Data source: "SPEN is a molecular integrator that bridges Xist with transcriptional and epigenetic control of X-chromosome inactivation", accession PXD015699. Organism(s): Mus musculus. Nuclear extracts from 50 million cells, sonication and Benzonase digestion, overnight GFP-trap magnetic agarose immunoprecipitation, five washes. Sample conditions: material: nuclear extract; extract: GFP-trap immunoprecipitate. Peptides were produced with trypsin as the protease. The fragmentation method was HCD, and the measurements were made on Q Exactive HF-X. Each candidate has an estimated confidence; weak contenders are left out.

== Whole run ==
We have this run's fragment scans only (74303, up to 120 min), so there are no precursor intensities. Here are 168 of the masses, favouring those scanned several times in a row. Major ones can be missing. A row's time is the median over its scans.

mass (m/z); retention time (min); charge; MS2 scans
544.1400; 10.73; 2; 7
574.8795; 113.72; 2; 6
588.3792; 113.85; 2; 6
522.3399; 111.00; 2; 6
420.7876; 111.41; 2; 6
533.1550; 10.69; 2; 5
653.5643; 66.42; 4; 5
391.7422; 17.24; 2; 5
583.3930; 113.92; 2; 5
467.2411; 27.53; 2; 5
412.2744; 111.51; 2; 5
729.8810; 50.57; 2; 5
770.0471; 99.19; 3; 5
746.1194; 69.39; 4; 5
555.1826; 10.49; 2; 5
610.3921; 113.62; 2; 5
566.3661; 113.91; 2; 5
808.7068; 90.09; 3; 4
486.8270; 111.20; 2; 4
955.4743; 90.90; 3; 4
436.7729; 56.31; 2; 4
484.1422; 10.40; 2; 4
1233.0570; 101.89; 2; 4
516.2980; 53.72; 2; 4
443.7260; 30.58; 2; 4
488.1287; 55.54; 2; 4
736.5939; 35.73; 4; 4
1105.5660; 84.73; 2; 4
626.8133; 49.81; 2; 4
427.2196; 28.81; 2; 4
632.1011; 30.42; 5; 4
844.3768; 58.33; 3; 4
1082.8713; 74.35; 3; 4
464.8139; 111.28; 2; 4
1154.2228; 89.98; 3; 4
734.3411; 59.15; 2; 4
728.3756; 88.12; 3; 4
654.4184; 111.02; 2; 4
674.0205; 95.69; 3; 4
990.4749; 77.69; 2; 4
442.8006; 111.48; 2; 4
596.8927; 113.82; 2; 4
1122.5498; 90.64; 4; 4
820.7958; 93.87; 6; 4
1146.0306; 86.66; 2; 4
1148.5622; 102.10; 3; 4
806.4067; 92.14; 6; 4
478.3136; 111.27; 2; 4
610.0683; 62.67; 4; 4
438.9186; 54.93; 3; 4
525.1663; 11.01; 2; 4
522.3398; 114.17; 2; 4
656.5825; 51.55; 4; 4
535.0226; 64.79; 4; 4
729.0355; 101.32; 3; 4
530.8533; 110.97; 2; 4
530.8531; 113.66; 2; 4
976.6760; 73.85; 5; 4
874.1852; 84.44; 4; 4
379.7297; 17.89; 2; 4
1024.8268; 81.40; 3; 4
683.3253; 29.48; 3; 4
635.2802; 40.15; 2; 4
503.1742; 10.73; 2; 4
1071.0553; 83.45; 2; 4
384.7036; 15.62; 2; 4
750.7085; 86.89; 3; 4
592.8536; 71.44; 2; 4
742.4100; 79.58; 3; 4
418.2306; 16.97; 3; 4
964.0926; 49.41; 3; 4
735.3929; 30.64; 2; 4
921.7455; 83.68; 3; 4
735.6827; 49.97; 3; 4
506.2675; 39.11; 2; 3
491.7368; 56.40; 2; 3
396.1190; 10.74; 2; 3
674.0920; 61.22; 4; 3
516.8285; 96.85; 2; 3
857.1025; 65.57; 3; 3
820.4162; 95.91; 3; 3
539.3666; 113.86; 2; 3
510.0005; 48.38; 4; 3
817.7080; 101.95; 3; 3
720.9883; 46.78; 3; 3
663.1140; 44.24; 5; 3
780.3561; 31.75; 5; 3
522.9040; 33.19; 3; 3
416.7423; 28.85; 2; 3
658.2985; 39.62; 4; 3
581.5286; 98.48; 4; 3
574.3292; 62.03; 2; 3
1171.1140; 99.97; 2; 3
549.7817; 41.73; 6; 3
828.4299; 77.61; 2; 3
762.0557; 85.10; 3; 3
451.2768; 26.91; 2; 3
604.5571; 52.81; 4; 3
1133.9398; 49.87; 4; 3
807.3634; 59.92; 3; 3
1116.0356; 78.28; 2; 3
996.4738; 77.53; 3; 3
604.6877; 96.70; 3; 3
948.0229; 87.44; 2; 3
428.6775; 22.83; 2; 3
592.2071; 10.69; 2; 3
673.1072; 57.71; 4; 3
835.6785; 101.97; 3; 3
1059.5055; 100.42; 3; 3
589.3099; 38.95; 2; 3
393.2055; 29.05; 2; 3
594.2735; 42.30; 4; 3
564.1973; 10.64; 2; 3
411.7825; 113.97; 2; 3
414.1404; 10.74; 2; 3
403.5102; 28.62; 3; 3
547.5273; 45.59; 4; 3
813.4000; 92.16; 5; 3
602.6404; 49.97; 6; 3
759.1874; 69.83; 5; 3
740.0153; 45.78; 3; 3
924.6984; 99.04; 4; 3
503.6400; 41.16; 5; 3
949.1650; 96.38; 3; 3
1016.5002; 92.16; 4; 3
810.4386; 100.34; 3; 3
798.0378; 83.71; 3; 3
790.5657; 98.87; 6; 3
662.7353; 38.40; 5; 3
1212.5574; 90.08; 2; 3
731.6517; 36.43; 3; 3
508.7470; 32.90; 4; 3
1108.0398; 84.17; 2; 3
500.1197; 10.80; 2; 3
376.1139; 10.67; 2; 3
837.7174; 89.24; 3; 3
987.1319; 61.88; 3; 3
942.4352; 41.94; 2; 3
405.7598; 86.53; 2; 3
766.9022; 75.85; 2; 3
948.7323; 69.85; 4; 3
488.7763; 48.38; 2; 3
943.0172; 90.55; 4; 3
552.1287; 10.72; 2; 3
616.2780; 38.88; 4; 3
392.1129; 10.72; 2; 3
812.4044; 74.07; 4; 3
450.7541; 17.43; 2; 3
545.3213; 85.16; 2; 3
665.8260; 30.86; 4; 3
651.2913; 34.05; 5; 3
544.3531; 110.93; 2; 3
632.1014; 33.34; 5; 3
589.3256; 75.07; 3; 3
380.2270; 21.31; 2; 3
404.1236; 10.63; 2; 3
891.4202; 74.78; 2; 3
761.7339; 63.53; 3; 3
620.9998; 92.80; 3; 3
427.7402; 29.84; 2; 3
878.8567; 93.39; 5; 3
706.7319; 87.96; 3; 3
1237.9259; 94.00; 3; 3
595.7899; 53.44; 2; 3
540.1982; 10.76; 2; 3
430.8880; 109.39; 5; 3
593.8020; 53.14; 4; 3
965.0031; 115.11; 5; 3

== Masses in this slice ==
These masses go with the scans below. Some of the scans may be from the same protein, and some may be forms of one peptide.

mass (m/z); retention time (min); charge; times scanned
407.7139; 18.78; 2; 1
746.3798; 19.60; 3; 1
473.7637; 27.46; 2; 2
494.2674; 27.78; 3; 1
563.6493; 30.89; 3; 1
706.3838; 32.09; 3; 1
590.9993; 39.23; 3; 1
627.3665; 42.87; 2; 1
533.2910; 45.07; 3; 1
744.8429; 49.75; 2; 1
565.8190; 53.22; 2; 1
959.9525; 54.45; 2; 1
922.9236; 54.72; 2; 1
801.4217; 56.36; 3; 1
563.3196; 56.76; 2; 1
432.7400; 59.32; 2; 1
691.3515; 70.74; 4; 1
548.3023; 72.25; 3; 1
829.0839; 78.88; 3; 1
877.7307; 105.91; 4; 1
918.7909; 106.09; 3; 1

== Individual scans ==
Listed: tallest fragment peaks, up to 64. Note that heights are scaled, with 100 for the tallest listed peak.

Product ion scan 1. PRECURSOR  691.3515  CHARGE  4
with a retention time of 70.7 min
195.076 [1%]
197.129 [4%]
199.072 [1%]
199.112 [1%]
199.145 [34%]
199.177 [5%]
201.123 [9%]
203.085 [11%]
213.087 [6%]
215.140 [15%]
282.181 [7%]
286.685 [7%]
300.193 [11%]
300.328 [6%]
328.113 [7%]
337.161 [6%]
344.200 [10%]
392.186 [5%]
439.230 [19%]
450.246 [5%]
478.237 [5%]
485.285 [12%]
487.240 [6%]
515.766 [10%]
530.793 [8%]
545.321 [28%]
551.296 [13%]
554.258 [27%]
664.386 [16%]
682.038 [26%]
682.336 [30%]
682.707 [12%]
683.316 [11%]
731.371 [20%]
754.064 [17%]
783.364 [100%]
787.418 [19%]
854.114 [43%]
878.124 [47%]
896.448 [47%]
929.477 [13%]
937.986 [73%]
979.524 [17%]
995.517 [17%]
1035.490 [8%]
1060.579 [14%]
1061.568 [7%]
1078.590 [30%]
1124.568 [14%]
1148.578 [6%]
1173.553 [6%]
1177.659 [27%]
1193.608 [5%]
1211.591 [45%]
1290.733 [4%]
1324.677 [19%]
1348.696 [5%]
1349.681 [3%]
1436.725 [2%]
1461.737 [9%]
Assignments:
y4: 554.258
y8: 1035.490
y9 +I: 1148.578
y11 +SL: 1348.696
b5: 545.321
b9(2+): 487.240
b11 +EA: 1173.553
b9-H2O(2+): 478.237
Likeliest peptide: FRGALPDDTEALQSLIDTHKEFMK (probable, 90%)

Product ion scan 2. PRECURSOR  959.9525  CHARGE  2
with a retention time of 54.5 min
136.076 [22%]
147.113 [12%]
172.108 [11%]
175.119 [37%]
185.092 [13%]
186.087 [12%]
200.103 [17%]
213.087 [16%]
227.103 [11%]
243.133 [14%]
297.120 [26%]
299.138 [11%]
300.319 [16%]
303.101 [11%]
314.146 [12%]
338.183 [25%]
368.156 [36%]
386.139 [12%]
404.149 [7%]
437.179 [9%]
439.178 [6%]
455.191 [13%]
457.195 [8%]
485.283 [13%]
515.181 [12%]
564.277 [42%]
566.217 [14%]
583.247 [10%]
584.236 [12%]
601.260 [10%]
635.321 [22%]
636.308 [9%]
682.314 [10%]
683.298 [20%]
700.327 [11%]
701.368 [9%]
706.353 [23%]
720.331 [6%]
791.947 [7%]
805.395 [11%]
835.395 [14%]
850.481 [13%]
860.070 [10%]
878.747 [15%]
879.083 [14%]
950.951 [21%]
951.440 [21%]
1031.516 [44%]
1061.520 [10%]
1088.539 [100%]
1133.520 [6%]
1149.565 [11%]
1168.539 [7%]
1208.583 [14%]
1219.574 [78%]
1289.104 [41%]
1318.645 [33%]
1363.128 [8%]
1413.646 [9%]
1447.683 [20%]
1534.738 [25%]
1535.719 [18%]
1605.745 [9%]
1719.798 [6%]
Assignments:
y1 +R: 175.119
y2 +Y: 338.183
y4 +PE: 564.277
y5 +A: 635.321
y6 +A: 706.353
y7 +E: 835.395
y9 +PV: 1031.516
y10 +G: 1088.539
y11 +M: 1219.574
y12 +V: 1318.645
y13 +E: 1447.683
y15 +AS: 1605.745
y16 +N: 1719.798
b2 +QA: 200.103
b3 +N: 314.146
b6 +ASE: 601.260
b7 +V: 700.327
b3-NH3: 297.120
b4-NH3: 368.156
b5-NH3: 455.191
b6-H2O: 583.247
b6-NH3: 584.236
b7-H2O: 682.314
b7-NH3: 683.298
a2: 172.108
prec-H2O(2+): 950.951
prec-NH3(2+): 951.440
int(AN): 186.087
int(PE): 227.103
imm(Y): 136.076
Likeliest peptide: QANASEVMGPVEAAPEYR (favoured, 75%)

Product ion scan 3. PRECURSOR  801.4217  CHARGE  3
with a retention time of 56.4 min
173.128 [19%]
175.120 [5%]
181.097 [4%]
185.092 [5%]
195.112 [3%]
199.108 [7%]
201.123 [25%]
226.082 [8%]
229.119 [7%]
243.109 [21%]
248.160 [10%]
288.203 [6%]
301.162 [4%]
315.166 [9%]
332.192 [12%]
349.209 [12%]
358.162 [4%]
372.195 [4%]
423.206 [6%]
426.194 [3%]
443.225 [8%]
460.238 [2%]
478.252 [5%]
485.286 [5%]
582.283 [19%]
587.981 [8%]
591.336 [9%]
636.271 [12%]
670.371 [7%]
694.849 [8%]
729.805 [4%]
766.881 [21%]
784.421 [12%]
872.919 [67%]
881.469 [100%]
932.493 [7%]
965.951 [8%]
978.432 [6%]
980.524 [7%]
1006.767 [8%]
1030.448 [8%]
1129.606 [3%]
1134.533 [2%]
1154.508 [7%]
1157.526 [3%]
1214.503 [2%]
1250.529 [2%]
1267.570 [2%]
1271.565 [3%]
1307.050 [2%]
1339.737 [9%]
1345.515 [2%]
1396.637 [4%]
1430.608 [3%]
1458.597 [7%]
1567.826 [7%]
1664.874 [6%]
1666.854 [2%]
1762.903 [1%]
Assignments:
y1 +R: 175.120
y10: 1129.606
y12 +PI: 1339.737
y12(2+): 670.371
y14 +PM: 1567.826
y14(2+): 784.421
y15 +P: 1664.874
y16(2+) +P: 881.469
y18(2+) +PT: 980.524
b2 +SL: 201.123
b3 +N: 315.166
b4 +Q: 443.225
b9: 932.493
b4-NH3: 426.194
a2: 173.128
int(PPPM): 423.206
Likeliest peptide: SLNQPTPPPMPILSQSEAKNPR (probable, 90%)

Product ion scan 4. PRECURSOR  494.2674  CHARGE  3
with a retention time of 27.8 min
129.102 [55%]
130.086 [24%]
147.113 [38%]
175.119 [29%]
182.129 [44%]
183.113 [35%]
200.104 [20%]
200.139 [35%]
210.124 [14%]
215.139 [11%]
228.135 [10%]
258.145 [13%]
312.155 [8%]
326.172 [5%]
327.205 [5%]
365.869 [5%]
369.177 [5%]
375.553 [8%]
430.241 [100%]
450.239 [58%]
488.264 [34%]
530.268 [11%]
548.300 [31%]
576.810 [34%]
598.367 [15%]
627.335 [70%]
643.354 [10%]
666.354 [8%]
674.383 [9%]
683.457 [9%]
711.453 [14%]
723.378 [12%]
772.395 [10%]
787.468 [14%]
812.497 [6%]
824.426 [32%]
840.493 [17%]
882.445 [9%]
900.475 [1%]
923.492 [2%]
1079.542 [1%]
Assignments:
y1 +R: 175.119
y4 +PSA: 430.241
y8(2+): 450.239
y10(2+) +PV: 548.300
y11(2+) +G: 576.810
y12(2+) +T: 627.335
b2 +QV: 228.135
y8-NH3: 882.445
b2-H2O: 210.124
b3-NH3: 312.155
b4-NH3: 369.177
a2: 200.139
prec-H2O(3+): 488.264
int(VTG): 258.145
int(PVPTRD): 666.354
Likeliest peptide: QVTGPVPTRDPSAR (probable, 90%)

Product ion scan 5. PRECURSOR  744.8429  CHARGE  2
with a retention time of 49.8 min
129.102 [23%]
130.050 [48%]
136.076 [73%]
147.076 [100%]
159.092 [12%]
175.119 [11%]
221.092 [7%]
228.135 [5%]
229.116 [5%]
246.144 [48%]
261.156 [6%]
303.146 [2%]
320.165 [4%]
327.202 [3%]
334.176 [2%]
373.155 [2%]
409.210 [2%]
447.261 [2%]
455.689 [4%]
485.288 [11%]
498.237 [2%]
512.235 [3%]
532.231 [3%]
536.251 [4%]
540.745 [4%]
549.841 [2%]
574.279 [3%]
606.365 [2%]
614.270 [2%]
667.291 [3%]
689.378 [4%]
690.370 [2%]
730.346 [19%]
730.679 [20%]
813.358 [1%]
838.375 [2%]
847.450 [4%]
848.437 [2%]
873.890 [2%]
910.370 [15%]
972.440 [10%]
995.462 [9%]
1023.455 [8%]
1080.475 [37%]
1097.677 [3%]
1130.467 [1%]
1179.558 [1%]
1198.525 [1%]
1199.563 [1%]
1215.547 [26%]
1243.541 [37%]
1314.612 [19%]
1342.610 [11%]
Assignments:
y1 +Q: 147.076
y2 +V: 246.144
y3 +Y: 409.210
b4: 536.251
b5 +M: 667.291
b7 +EN: 910.370
b7(2+): 455.689
b8 +L: 1023.455
b8(2+): 512.235
b9 +G: 1080.475
b9(2+): 540.745
b10 +Y: 1243.541
b11 +V: 1342.610
y1-NH3: 130.050
y2-H2O: 228.135
y2-NH3: 229.116
b2-NH3: 303.146
b9-NH3(2+): 532.231
a8: 995.462
a10: 1215.547
a11: 1314.612
int(GY): 221.092
int(LGY): 334.176
imm(Y): 136.076
Likeliest peptide: YRSEMENLGYVQ (secure, 99%)

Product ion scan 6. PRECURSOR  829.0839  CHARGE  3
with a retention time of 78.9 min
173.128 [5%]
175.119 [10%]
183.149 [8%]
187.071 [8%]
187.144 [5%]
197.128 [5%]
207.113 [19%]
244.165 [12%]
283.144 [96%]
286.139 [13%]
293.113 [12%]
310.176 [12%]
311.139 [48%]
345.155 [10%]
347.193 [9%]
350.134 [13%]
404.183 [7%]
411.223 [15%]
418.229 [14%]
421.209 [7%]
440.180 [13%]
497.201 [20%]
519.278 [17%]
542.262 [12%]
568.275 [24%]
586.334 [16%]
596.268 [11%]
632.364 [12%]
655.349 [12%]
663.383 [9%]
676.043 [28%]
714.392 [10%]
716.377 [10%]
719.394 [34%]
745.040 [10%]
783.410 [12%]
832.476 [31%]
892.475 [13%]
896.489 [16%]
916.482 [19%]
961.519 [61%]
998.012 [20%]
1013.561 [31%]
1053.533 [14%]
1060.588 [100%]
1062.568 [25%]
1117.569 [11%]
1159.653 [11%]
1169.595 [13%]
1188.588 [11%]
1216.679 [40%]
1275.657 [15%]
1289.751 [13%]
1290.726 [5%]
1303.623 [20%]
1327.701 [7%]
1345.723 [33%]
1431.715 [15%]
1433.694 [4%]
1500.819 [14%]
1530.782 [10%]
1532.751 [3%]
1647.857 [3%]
Assignments:
y2 +YK: 310.176
y3 +T: 411.223
y4 +M: 542.262
y5 +L: 655.349
y6 +Q: 783.410
y7 +L: 896.489
y9 +YE: 1188.588
y10 +D: 1303.623
y11 +K: 1431.715
y11(2+): 716.377
y12 +V: 1530.782
y15(2+) +STI: 916.482
y16(2+) +Y: 998.012
y19(2+) +SQQ: 1169.595
y17-NH3(2+): 1053.533
y18-NH3(2+): 1117.569
b3-H2O: 345.155
a2: 207.113
Likeliest peptide: FSQQYSTIVKDYELQLMTYK (secure, 99%)
Probable second peptide in the scan: FYEGVVELSLTAAEK (2+, m/z 828.43): b2 311.139, y3 347.193, y4 418.229, b3 440.180, b4 497.201, y5 519.278, b5 596.268, y6 632.364, y7 719.394, y8 832.476, y9 961.519, y10 1060.588, y11 1159.653, y12 1216.679, y13 1345.723

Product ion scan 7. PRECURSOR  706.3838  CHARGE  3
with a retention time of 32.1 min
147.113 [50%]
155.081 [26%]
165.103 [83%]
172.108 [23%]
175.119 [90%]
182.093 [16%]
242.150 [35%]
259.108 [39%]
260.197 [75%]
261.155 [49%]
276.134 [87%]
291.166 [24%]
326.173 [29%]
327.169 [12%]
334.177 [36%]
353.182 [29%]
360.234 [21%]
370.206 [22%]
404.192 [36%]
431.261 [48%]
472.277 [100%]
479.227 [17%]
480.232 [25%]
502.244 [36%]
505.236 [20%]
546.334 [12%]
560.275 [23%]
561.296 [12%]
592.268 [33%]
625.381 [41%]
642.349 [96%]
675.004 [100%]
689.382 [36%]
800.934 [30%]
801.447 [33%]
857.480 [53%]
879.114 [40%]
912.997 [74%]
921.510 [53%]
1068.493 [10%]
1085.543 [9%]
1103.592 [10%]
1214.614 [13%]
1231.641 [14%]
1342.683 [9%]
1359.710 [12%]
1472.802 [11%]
Assignments:
y1 +K: 147.113
y9: 1103.592
y10 +Q: 1231.641
y11 +Q: 1359.710
y12 +L: 1472.802
y13(2+) +Q: 800.934
y14(2+) +L: 857.480
y15(2+) +Q: 921.510
b2 +FQ: 276.134
b3 +Q: 404.192
y10-NH3: 1214.614
y11-NH3: 1342.683
y15-NH3(2+): 912.997
b2-NH3: 259.108
int(QQL): 370.206
Likeliest peptide: FQQLQLQQQEKESNLKK (secure, 99%)

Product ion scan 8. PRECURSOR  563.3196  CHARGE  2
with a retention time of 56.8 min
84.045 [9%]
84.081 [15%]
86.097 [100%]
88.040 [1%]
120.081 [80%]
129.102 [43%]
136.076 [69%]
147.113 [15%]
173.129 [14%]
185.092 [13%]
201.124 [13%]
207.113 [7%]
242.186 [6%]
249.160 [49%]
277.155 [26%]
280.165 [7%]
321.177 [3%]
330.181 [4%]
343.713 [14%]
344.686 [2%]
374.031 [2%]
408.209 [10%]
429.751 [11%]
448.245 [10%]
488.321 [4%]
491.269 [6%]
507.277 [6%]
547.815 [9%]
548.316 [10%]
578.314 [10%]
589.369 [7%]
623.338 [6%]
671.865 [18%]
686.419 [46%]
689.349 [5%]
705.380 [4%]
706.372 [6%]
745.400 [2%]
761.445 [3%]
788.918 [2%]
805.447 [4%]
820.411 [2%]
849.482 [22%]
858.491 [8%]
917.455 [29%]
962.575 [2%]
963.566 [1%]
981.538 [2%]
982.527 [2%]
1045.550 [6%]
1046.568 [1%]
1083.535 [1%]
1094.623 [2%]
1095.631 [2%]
Assignments:
y4: 488.321
y5 +T: 589.369
y6 +P: 686.419
y6(2+): 343.713
y7 +Y: 849.482
y8 +L: 962.575
b2 +YL: 277.155
a2: 249.160
imm(L/I): 86.097
imm(Y): 136.076
Likeliest peptide: YLYPTTLVR (secure, 99%)

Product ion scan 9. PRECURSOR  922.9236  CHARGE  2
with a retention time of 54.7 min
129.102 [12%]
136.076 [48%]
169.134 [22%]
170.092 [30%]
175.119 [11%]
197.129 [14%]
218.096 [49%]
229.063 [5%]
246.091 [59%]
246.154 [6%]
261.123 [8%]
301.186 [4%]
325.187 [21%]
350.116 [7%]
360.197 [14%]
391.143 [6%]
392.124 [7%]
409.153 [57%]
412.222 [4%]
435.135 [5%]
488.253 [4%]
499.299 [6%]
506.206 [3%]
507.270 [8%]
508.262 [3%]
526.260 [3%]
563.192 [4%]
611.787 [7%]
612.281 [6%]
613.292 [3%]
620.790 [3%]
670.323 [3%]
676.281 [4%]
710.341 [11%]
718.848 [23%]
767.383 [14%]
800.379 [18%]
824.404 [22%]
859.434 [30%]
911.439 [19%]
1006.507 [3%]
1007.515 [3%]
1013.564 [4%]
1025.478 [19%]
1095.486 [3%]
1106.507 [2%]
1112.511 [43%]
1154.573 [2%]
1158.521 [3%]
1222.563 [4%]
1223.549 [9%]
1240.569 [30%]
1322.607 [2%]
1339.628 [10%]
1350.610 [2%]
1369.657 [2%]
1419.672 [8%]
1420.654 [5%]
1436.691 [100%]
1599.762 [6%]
Assignments:
y1 +R: 175.119
y2 +A: 246.154
y3 +N: 360.197
y4 +F: 507.270
y6 +PY: 767.383
y7 +G: 824.404
y8 +S: 911.439
y9 +N: 1025.478
y10 +S: 1112.511
y11 +Q: 1240.569
y11(2+): 620.790
y12 +V: 1339.628
y13 +P: 1436.691
y13(2+): 718.848
y14 +Y: 1599.762
y14(2+): 800.379
b2 +NM: 246.091
b3 +Y: 409.153
b4 +P: 506.206
y10-NH3: 1095.486
y11-H2O: 1222.563
y11-NH3: 1223.549
y11-H2O(2+): 611.787
y11-NH3(2+): 612.281
y12-NH3: 1322.607
y13-NH3: 1419.672
y13-NH3(2+): 710.341
b2-NH3: 229.063
b3-H2O: 391.143
b3-NH3: 392.124
a2: 218.096
int(PV-CO): 169.134
int(PV): 197.129
int(YP): 261.123
int(PVQ): 325.187
int(PVQS): 412.222
int(YPVQ): 488.253
int(PVQSN): 526.260
int(PVQSNS): 613.292
imm(Y): 136.076
Likeliest peptide: NMYPVQSNSGPYFNAR (secure, 99%)

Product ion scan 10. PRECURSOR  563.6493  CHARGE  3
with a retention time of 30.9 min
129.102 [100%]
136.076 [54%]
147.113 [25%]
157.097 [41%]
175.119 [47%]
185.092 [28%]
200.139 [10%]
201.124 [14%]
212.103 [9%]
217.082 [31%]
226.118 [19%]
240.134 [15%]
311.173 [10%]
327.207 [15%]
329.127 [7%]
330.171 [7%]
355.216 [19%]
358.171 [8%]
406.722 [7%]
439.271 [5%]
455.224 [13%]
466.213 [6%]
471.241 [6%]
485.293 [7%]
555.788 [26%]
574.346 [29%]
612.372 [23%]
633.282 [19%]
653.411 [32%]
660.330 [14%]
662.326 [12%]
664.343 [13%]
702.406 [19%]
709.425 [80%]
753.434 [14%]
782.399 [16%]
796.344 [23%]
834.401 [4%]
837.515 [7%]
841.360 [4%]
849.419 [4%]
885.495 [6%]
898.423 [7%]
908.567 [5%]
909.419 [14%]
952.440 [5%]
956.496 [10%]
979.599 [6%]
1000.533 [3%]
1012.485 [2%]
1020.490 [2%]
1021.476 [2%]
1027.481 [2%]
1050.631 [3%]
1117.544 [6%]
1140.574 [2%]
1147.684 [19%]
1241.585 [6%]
Assignments:
y1 +K: 147.113
y6: 612.372
y7 +P: 709.425
y7(2+): 355.216
y8 +K: 837.515
y10 +AA: 979.599
y11 +A: 1050.631
y12 +P: 1147.684
y12(2+): 574.346
y15(2+) +GAQ: 702.406
b2 +SP: 185.092
y1-H2O: 129.102
y2-H2O: 200.139
y2-NH3: 201.124
a2: 157.097
int(PAA): 240.134
int(PAAA): 311.173
int(TGAQ): 358.171
int(PTGAQ): 455.224
Likeliest peptide: SPTGAQPAAAKPPPLSAK (secure, 99%)
Probable second peptide in the scan: MSQPQPGNQGPQTYR (3+, m/z 563.60): y1 175.119, y5 664.343, y7 849.419, y9 1020.490, y10 1117.544

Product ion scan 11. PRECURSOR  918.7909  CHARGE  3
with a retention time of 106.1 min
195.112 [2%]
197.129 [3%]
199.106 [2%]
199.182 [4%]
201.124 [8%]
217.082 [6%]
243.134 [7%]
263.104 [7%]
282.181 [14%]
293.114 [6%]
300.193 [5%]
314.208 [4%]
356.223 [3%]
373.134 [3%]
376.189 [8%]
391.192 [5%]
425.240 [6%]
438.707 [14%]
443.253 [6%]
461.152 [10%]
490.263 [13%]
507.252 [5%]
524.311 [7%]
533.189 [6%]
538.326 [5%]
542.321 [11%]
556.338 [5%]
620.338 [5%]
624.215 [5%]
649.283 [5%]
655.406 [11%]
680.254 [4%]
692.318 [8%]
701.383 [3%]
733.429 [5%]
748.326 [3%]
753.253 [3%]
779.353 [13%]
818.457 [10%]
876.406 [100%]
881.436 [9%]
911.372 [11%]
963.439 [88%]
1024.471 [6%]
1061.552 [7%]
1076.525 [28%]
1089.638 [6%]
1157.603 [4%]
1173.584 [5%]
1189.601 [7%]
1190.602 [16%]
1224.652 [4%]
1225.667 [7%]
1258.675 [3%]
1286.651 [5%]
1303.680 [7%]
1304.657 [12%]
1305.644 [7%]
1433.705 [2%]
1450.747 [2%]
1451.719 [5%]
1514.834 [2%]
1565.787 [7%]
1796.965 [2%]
Assignments:
y3 +SER: 391.192
y4 +V: 490.263
y6 +SD: 692.318
y7 +S: 779.353
y8 +P: 876.406
y8(2+): 438.707
y9 +S: 963.439
y10 +L: 1076.525
y11 +L: 1189.601
y12 +D: 1304.657
y13 +F: 1451.719
b3 +VSL: 300.193
b5 +LE: 542.321
b6 +I: 655.406
b7 +Y: 818.457
b9 +NE: 1061.552
b10 +E: 1190.602
b11 +L: 1303.680
b12 +F: 1450.747
b13 +D: 1565.787
b3-H2O: 282.181
b5-H2O: 524.311
b10-NH3: 1173.584
b11-NH3: 1286.651
b12-NH3: 1433.705
int(SL): 201.124
int(SE): 217.082
int(LE): 243.134
int(FD): 263.104
int(SLL): 314.208
int(NEE): 373.134
int(LFD): 376.189
int(SLLE): 443.253
Likeliest peptide: VSLLEIYNEELFDLLSPSSDVSER (probable, 90%)

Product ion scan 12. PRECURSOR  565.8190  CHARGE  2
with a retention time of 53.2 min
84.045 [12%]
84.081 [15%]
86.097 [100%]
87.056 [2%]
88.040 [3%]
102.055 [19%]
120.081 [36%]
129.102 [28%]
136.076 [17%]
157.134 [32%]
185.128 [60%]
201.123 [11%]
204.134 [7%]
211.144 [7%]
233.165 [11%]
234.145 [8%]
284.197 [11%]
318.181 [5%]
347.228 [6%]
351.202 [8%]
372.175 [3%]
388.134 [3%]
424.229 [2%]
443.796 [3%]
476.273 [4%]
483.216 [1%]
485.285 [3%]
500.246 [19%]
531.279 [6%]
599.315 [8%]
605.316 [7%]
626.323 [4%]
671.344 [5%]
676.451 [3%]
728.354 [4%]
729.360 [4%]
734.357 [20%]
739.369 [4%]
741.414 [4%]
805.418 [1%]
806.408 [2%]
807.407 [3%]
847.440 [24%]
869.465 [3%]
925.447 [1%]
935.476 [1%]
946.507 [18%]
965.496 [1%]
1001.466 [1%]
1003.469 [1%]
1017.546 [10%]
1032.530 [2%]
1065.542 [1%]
Assignments:
y2 +SK: 234.145
y3 +L: 347.228
y4 +E: 476.273
y5 +E: 605.316
y6 +E: 734.357
y7 +L: 847.440
y7(2+): 424.229
y8 +V: 946.507
y9 +A: 1017.546
b2 +IA: 185.128
b3 +V: 284.197
y1-H2O: 129.102
a2: 157.134
int(LS): 201.123
int(LEE): 372.175
int(EEE): 388.134
imm(E-H2O): 84.045
imm(K-NH3): 84.081
imm(L/I): 86.097
imm(E): 102.055
Likeliest peptide: IAVLEEELSK (secure, 99%)
Probable second peptide in the scan: RDLDVEGTDEPIFGK (3+, m/z 564.28): y2 204.134, y3 351.202, b4 500.246, b5 599.315, b6 728.354

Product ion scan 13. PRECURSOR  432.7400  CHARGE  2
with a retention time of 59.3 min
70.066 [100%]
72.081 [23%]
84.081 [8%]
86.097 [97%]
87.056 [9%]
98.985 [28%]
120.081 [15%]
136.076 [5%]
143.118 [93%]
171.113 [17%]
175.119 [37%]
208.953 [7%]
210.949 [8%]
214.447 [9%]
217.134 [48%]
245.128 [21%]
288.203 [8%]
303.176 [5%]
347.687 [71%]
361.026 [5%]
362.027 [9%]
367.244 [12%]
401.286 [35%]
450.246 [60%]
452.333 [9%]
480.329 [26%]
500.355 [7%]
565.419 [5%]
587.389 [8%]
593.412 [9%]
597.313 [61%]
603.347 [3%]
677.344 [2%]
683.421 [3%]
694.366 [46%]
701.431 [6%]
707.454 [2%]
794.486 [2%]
Assignments:
y1 +R: 175.119
y2 +Q: 303.176
y3 +F: 450.246
y4 +F: 597.313
y5 +P: 694.366
y5(2+): 347.687
b2 +GL: 171.113
y5-NH3: 677.344
a2: 143.118
int(PF-CO): 217.134
int(PF): 245.128
imm(P): 70.066
imm(L/I): 86.097
imm(F): 120.081
Likeliest peptide: GLPFFQR (secure, 99%)
Probable second peptide in the scan: RPLLLNSVLLR (3+, m/z 431.95): y2 288.203, b3 367.244, y3 401.286, b4 480.329, y4 500.355, y5 587.389, b5 593.412, y6 701.431, b6 707.454, b7 794.486

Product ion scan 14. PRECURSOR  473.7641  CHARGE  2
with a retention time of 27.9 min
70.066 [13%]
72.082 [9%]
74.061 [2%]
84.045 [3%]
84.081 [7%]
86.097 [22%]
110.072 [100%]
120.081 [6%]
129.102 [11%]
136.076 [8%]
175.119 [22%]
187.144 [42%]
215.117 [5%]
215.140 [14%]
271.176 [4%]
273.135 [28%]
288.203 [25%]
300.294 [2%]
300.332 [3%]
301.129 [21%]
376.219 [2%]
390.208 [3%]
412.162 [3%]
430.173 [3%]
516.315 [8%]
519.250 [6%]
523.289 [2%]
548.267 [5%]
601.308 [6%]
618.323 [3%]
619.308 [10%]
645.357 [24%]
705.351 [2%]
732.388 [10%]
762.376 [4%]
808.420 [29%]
Assignments:
y3 +TQK: 376.219
y5 +GD: 548.267
y6 +A: 619.308
y7 +L: 732.388
b2 +TL: 215.140
y1-H2O: 129.102
a1: 74.061
a2: 187.144
imm(Q-NH3): 84.045
imm(K-NH3): 84.081
imm(L/I): 86.097
Likeliest peptide: TLLAGDTQK (probable, 85%)
Probable second peptide in the scan: HYEVEIR (2+, m/z 473.24): y1 175.119, y2 288.203, b2 301.129, b3 430.173, y4 516.315, y5 645.357, y6 808.420

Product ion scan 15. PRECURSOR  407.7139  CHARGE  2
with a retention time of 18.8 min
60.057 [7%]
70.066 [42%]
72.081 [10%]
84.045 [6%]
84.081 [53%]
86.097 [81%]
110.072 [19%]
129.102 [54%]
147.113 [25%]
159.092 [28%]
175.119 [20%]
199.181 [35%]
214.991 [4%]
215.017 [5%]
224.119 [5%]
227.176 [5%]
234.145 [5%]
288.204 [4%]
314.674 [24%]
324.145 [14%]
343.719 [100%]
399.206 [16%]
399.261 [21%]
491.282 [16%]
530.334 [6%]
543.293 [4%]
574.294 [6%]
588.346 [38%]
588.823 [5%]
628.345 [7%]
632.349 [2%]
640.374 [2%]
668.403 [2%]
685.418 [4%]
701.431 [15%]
Assignments:
y1 +K: 147.113
y2 +S: 234.145
y5 +AVS: 491.282
y6 +H: 628.345
y6(2+): 314.674
b2 +WH: 324.145
y1-H2O: 129.102
imm(V): 72.081
imm(K-NH3): 84.081
imm(H): 110.072
imm(W): 159.092
Likeliest peptide: WHAVSSK (probable, 90%)

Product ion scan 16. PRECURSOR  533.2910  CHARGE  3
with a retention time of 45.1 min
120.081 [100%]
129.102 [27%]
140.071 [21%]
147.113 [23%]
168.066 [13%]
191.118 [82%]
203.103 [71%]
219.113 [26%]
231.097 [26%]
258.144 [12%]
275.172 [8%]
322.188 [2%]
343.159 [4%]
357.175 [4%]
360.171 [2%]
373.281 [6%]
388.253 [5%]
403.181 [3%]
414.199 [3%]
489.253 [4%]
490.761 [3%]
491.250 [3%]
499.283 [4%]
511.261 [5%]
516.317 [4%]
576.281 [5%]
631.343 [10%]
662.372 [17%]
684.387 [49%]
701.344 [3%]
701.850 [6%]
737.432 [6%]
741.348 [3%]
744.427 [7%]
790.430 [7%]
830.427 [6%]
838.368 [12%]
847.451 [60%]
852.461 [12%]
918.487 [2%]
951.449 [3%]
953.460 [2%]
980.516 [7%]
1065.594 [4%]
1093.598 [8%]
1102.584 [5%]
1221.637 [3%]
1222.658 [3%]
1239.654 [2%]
Assignments:
y1 +K: 147.113
y2 +Q: 275.172
y3 +L: 388.253
y4 +Q: 516.317
y5 +D: 631.343
y6 +L: 744.427
y11(2+): 684.387
b2 +TE: 231.097
b6: 741.348
y1-H2O: 129.102
y2-NH3: 258.144
y4-NH3: 499.283
a2: 203.103
int(LDQ): 357.175
int(PREQ): 511.261
int(PREQLL): 737.432
Likeliest peptide: TEPREQLLDQLQK (secure, 99%)
Probable second peptide in the scan: AFGQSSDLLK (2+, m/z 533.28): b2 219.113, y3 373.281, y6 662.372, y7 790.430, y8 847.451

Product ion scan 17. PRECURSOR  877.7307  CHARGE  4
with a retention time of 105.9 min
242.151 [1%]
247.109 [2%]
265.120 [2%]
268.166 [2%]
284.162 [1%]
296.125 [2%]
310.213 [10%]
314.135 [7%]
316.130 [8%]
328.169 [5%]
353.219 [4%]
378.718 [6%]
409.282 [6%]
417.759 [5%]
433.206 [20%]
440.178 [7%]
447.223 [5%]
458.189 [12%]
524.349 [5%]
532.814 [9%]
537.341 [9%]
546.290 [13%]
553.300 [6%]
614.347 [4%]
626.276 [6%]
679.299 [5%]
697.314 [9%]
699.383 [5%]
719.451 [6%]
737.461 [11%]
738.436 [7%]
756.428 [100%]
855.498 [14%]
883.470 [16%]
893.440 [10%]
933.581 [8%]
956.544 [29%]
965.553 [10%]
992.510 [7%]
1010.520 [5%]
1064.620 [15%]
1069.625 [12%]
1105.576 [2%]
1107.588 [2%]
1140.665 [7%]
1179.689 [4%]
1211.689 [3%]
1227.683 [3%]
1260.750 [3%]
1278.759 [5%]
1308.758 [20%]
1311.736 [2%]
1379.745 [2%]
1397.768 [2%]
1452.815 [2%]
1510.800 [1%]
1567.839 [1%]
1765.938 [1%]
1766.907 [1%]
Assignments:
y5: 433.206
y6 +I: 546.290
y8 +PL: 756.428
y8(2+): 378.718
y9 +V: 855.498
y10 +T: 956.544
y11 +I: 1069.625
y12 +A: 1140.665
y14 +PA: 1308.758
y16 +GS: 1452.815
y17 +D: 1567.839
y19 +PT: 1765.938
y19(2+): 883.470
b5: 524.349
b11: 1179.689
b12 +V: 1278.759
b9-H2O: 933.581
b12-H2O: 1260.750
int(YT-H2O): 247.109
int(YT): 265.120
int(PTD-H2O): 296.125
int(PLV): 310.213
int(PTD): 314.135
int(PMV): 328.169
int(PAAI): 353.219
int(PLVV): 409.282
int(PTDGS): 458.189
int(PLVVQ): 537.341
int(PLIGGD): 553.300
Likeliest peptide: TIPLVVQSLPMVYTSLPTDGSPAAITVPLIGGDGK (probable, 90%)

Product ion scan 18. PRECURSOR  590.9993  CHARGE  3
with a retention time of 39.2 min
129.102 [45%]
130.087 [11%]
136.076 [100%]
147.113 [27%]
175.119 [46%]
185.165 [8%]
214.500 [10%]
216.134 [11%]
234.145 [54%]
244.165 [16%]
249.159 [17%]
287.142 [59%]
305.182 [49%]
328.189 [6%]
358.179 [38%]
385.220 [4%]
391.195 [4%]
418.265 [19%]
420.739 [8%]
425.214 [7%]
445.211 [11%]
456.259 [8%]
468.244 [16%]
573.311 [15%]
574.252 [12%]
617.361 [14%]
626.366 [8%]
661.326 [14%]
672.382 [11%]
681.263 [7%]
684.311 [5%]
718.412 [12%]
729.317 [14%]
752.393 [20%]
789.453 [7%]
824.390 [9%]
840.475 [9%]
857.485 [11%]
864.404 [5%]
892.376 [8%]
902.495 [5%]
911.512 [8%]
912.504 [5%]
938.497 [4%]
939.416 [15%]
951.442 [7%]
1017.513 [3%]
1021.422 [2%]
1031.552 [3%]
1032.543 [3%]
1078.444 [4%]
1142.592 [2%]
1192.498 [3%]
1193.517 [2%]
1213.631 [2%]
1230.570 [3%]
Assignments:
y1 +K: 147.113
y7: 617.361
y8 +T: 718.412
y9 +A: 789.453
b6: 672.382
b7(2+) +P: 385.220
b8 +A: 840.475
b8(2+): 420.739
b9 +A: 911.512
b9(2+): 456.259
y1-H2O: 129.102
y1-NH3: 130.087
int(PYP): 358.179
imm(Y): 136.076
Likeliest peptide: LAARPYPAAAATGGVASVK (probable, 85%)

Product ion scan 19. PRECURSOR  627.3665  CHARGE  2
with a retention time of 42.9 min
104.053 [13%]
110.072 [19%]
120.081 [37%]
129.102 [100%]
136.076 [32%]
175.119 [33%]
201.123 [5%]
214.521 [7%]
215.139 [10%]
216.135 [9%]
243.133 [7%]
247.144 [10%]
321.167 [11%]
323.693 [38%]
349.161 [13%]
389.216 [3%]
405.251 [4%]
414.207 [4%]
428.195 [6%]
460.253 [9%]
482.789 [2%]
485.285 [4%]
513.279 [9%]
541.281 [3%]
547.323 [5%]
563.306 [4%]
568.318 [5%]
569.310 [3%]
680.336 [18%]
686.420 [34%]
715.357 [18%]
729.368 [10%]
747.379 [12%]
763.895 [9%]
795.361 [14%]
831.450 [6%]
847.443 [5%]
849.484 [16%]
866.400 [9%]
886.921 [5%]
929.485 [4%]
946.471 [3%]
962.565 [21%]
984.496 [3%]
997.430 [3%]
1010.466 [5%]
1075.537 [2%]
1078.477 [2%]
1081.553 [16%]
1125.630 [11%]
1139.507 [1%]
Relative to scan 8, the neutral mass is about 128.09 Da heavier. The peaks in common include that scan's y6, y7 and y8. Shifted by that mass: that scan's b2 to 405.251 (b3 here).
Assignments:
y1 +R: 175.119
y6: 686.420
y7 +Y: 849.484
y8 +L: 962.565
y9 +Y: 1125.630
b3 +KYL: 405.251
b4 +Y: 568.318
imm(Y): 136.076
Likeliest peptide: KYLYPTTLVR (secure, 99%)
Probable second peptide in the scan: RQEVFSLSQPGGHPHNWTAISR (4+, m/z 626.82): b3 414.207, b4 513.279, y5 547.323, b6 747.379, y7 847.443, y8 984.496, y9 1081.553

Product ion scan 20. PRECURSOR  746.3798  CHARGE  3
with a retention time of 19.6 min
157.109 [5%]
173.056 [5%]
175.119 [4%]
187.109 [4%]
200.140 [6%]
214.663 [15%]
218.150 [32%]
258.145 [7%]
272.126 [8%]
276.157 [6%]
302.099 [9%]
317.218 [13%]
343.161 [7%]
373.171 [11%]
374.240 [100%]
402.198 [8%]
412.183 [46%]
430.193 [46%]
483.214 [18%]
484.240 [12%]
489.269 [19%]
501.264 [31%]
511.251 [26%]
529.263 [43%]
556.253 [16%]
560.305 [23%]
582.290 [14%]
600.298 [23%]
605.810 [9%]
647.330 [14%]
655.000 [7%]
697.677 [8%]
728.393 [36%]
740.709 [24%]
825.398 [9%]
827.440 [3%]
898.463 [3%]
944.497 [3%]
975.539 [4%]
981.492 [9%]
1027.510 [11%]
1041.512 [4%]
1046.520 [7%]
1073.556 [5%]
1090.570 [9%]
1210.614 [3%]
Assignments:
y2 +EK: 276.157
y8: 944.497
y9 +E: 1073.556
y10 +H: 1210.614
y10(2+): 605.810
b9: 827.440
b10 +A: 898.463
b11 +E: 1027.510
b16(2+): 825.398
b19(2+) +PSK: 981.492
y2-H2O: 258.145
prec-NH3(3+): 740.709
Likeliest peptide: RPASVSSAAAEHEAREPSKEK (probable, 90%)

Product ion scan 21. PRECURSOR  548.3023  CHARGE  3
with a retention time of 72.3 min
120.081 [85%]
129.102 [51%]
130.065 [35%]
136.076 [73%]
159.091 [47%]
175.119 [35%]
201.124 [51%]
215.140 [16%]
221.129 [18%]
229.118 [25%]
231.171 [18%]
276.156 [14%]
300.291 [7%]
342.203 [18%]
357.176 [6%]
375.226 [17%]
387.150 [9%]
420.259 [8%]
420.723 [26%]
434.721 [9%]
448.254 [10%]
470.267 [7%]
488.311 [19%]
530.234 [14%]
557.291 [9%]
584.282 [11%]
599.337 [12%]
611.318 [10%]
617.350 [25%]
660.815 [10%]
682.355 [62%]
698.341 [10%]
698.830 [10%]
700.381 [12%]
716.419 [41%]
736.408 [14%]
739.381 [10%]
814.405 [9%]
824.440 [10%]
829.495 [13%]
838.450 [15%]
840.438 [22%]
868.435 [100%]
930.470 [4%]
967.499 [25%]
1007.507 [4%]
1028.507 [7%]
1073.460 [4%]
Assignments:
y2 +EK: 276.156
y3 +V: 375.226
y4 +L: 488.311
y5 +E: 617.350
y6 +V: 716.419
y7 +I: 829.495
b2 +VT: 201.124
b5 +VQE: 557.291
b7 +EQ: 814.405
y1-H2O: 129.102
y5-H2O: 599.337
Likeliest peptide: VTVQEEQIVELVEK (secure, 99%)

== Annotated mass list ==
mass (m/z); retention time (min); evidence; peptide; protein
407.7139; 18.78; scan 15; WHAVSSK; Macf1
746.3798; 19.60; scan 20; RPASVSSAAAEHEAREPSKEK; Irf2bp2
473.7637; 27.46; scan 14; TLLAGDTQK; Macf1
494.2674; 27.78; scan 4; QVTGPVPTRDPSAR; Klf8
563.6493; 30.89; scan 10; SPTGAQPAAAKPPPLSAK; Irf2bp2
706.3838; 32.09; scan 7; FQQLQLQQQEKESNLKK; Macf1
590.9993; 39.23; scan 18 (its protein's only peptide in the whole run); LAARPYPAAAATGGVASVK; Xpa (rests on one peptide)
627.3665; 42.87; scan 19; KYLYPTTLVR; Kif11
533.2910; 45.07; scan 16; TEPREQLLDQLQK; Kif11
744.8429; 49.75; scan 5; YRSEMENLGYVQ; Zmat3
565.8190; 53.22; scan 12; IAVLEEELSK; Kif11
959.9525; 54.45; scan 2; QANASEVMGPVEAAPEYR (uncertain); -
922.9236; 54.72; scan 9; NMYPVQSNSGPYFNAR; Zmat3
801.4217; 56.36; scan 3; SLNQPTPPPMPILSQSEAKNPR; Macf1
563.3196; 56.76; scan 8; YLYPTTLVR; Kif11
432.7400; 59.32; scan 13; GLPFFQR; Kif11
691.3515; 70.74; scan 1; FRGALPDDTEALQSLIDTHKEFMK; Macf1
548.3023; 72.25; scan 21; VTVQEEQIVELVEK; Kif11
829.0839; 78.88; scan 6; FSQQYSTIVKDYELQLMTYK; Macf1
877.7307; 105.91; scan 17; TIPLVVQSLPMVYTSLPTDGSPAAITVPLIGGDGK; Klf8
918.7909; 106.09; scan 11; VSLLEIYNEELFDLLSPSSDVSER; Kif11

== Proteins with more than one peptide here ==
- Scans 1, 3, 6, 7, 14 and 15: 6 peptides of Microtubule-actin cross-linking factor 1, isoforms 1/2/3/4 (Macf1, Q9QXZ0). These scans cover residues 1339-1358, 4164-4180, 6379-6385, 6578-6586, 6750-6773 and 6923-6944 of its 7354 residues.
- Scans 4 and 17: 2 peptides of Krueppel-like factor 8 (Klf8, Q8BLM0). These scans cover residues 24-37 and 173-207 of its 355 residues.
- Scans 5 and 9: 2 peptides of Zinc finger matrin-type protein 3 (Zmat3, B9EI21). These scans cover residues 212-227 and 279-290 of its 290 residues.
- Scans 8, 11, 12, 13, 16, 19 and 21: 7 peptides of Kinesin-like protein KIF11 (Kif11, Q6P9P6). These scans cover residues 157-180, 411-434, 930-952 and 1004-1010 of its 1052 residues.
- Scans 10 and 20: 2 peptides of Interferon regulatory factor 2-binding protein 2 (Irf2bp2, E9Q1P8). These scans cover residues 71-88 and 223-243 of its 570 residues.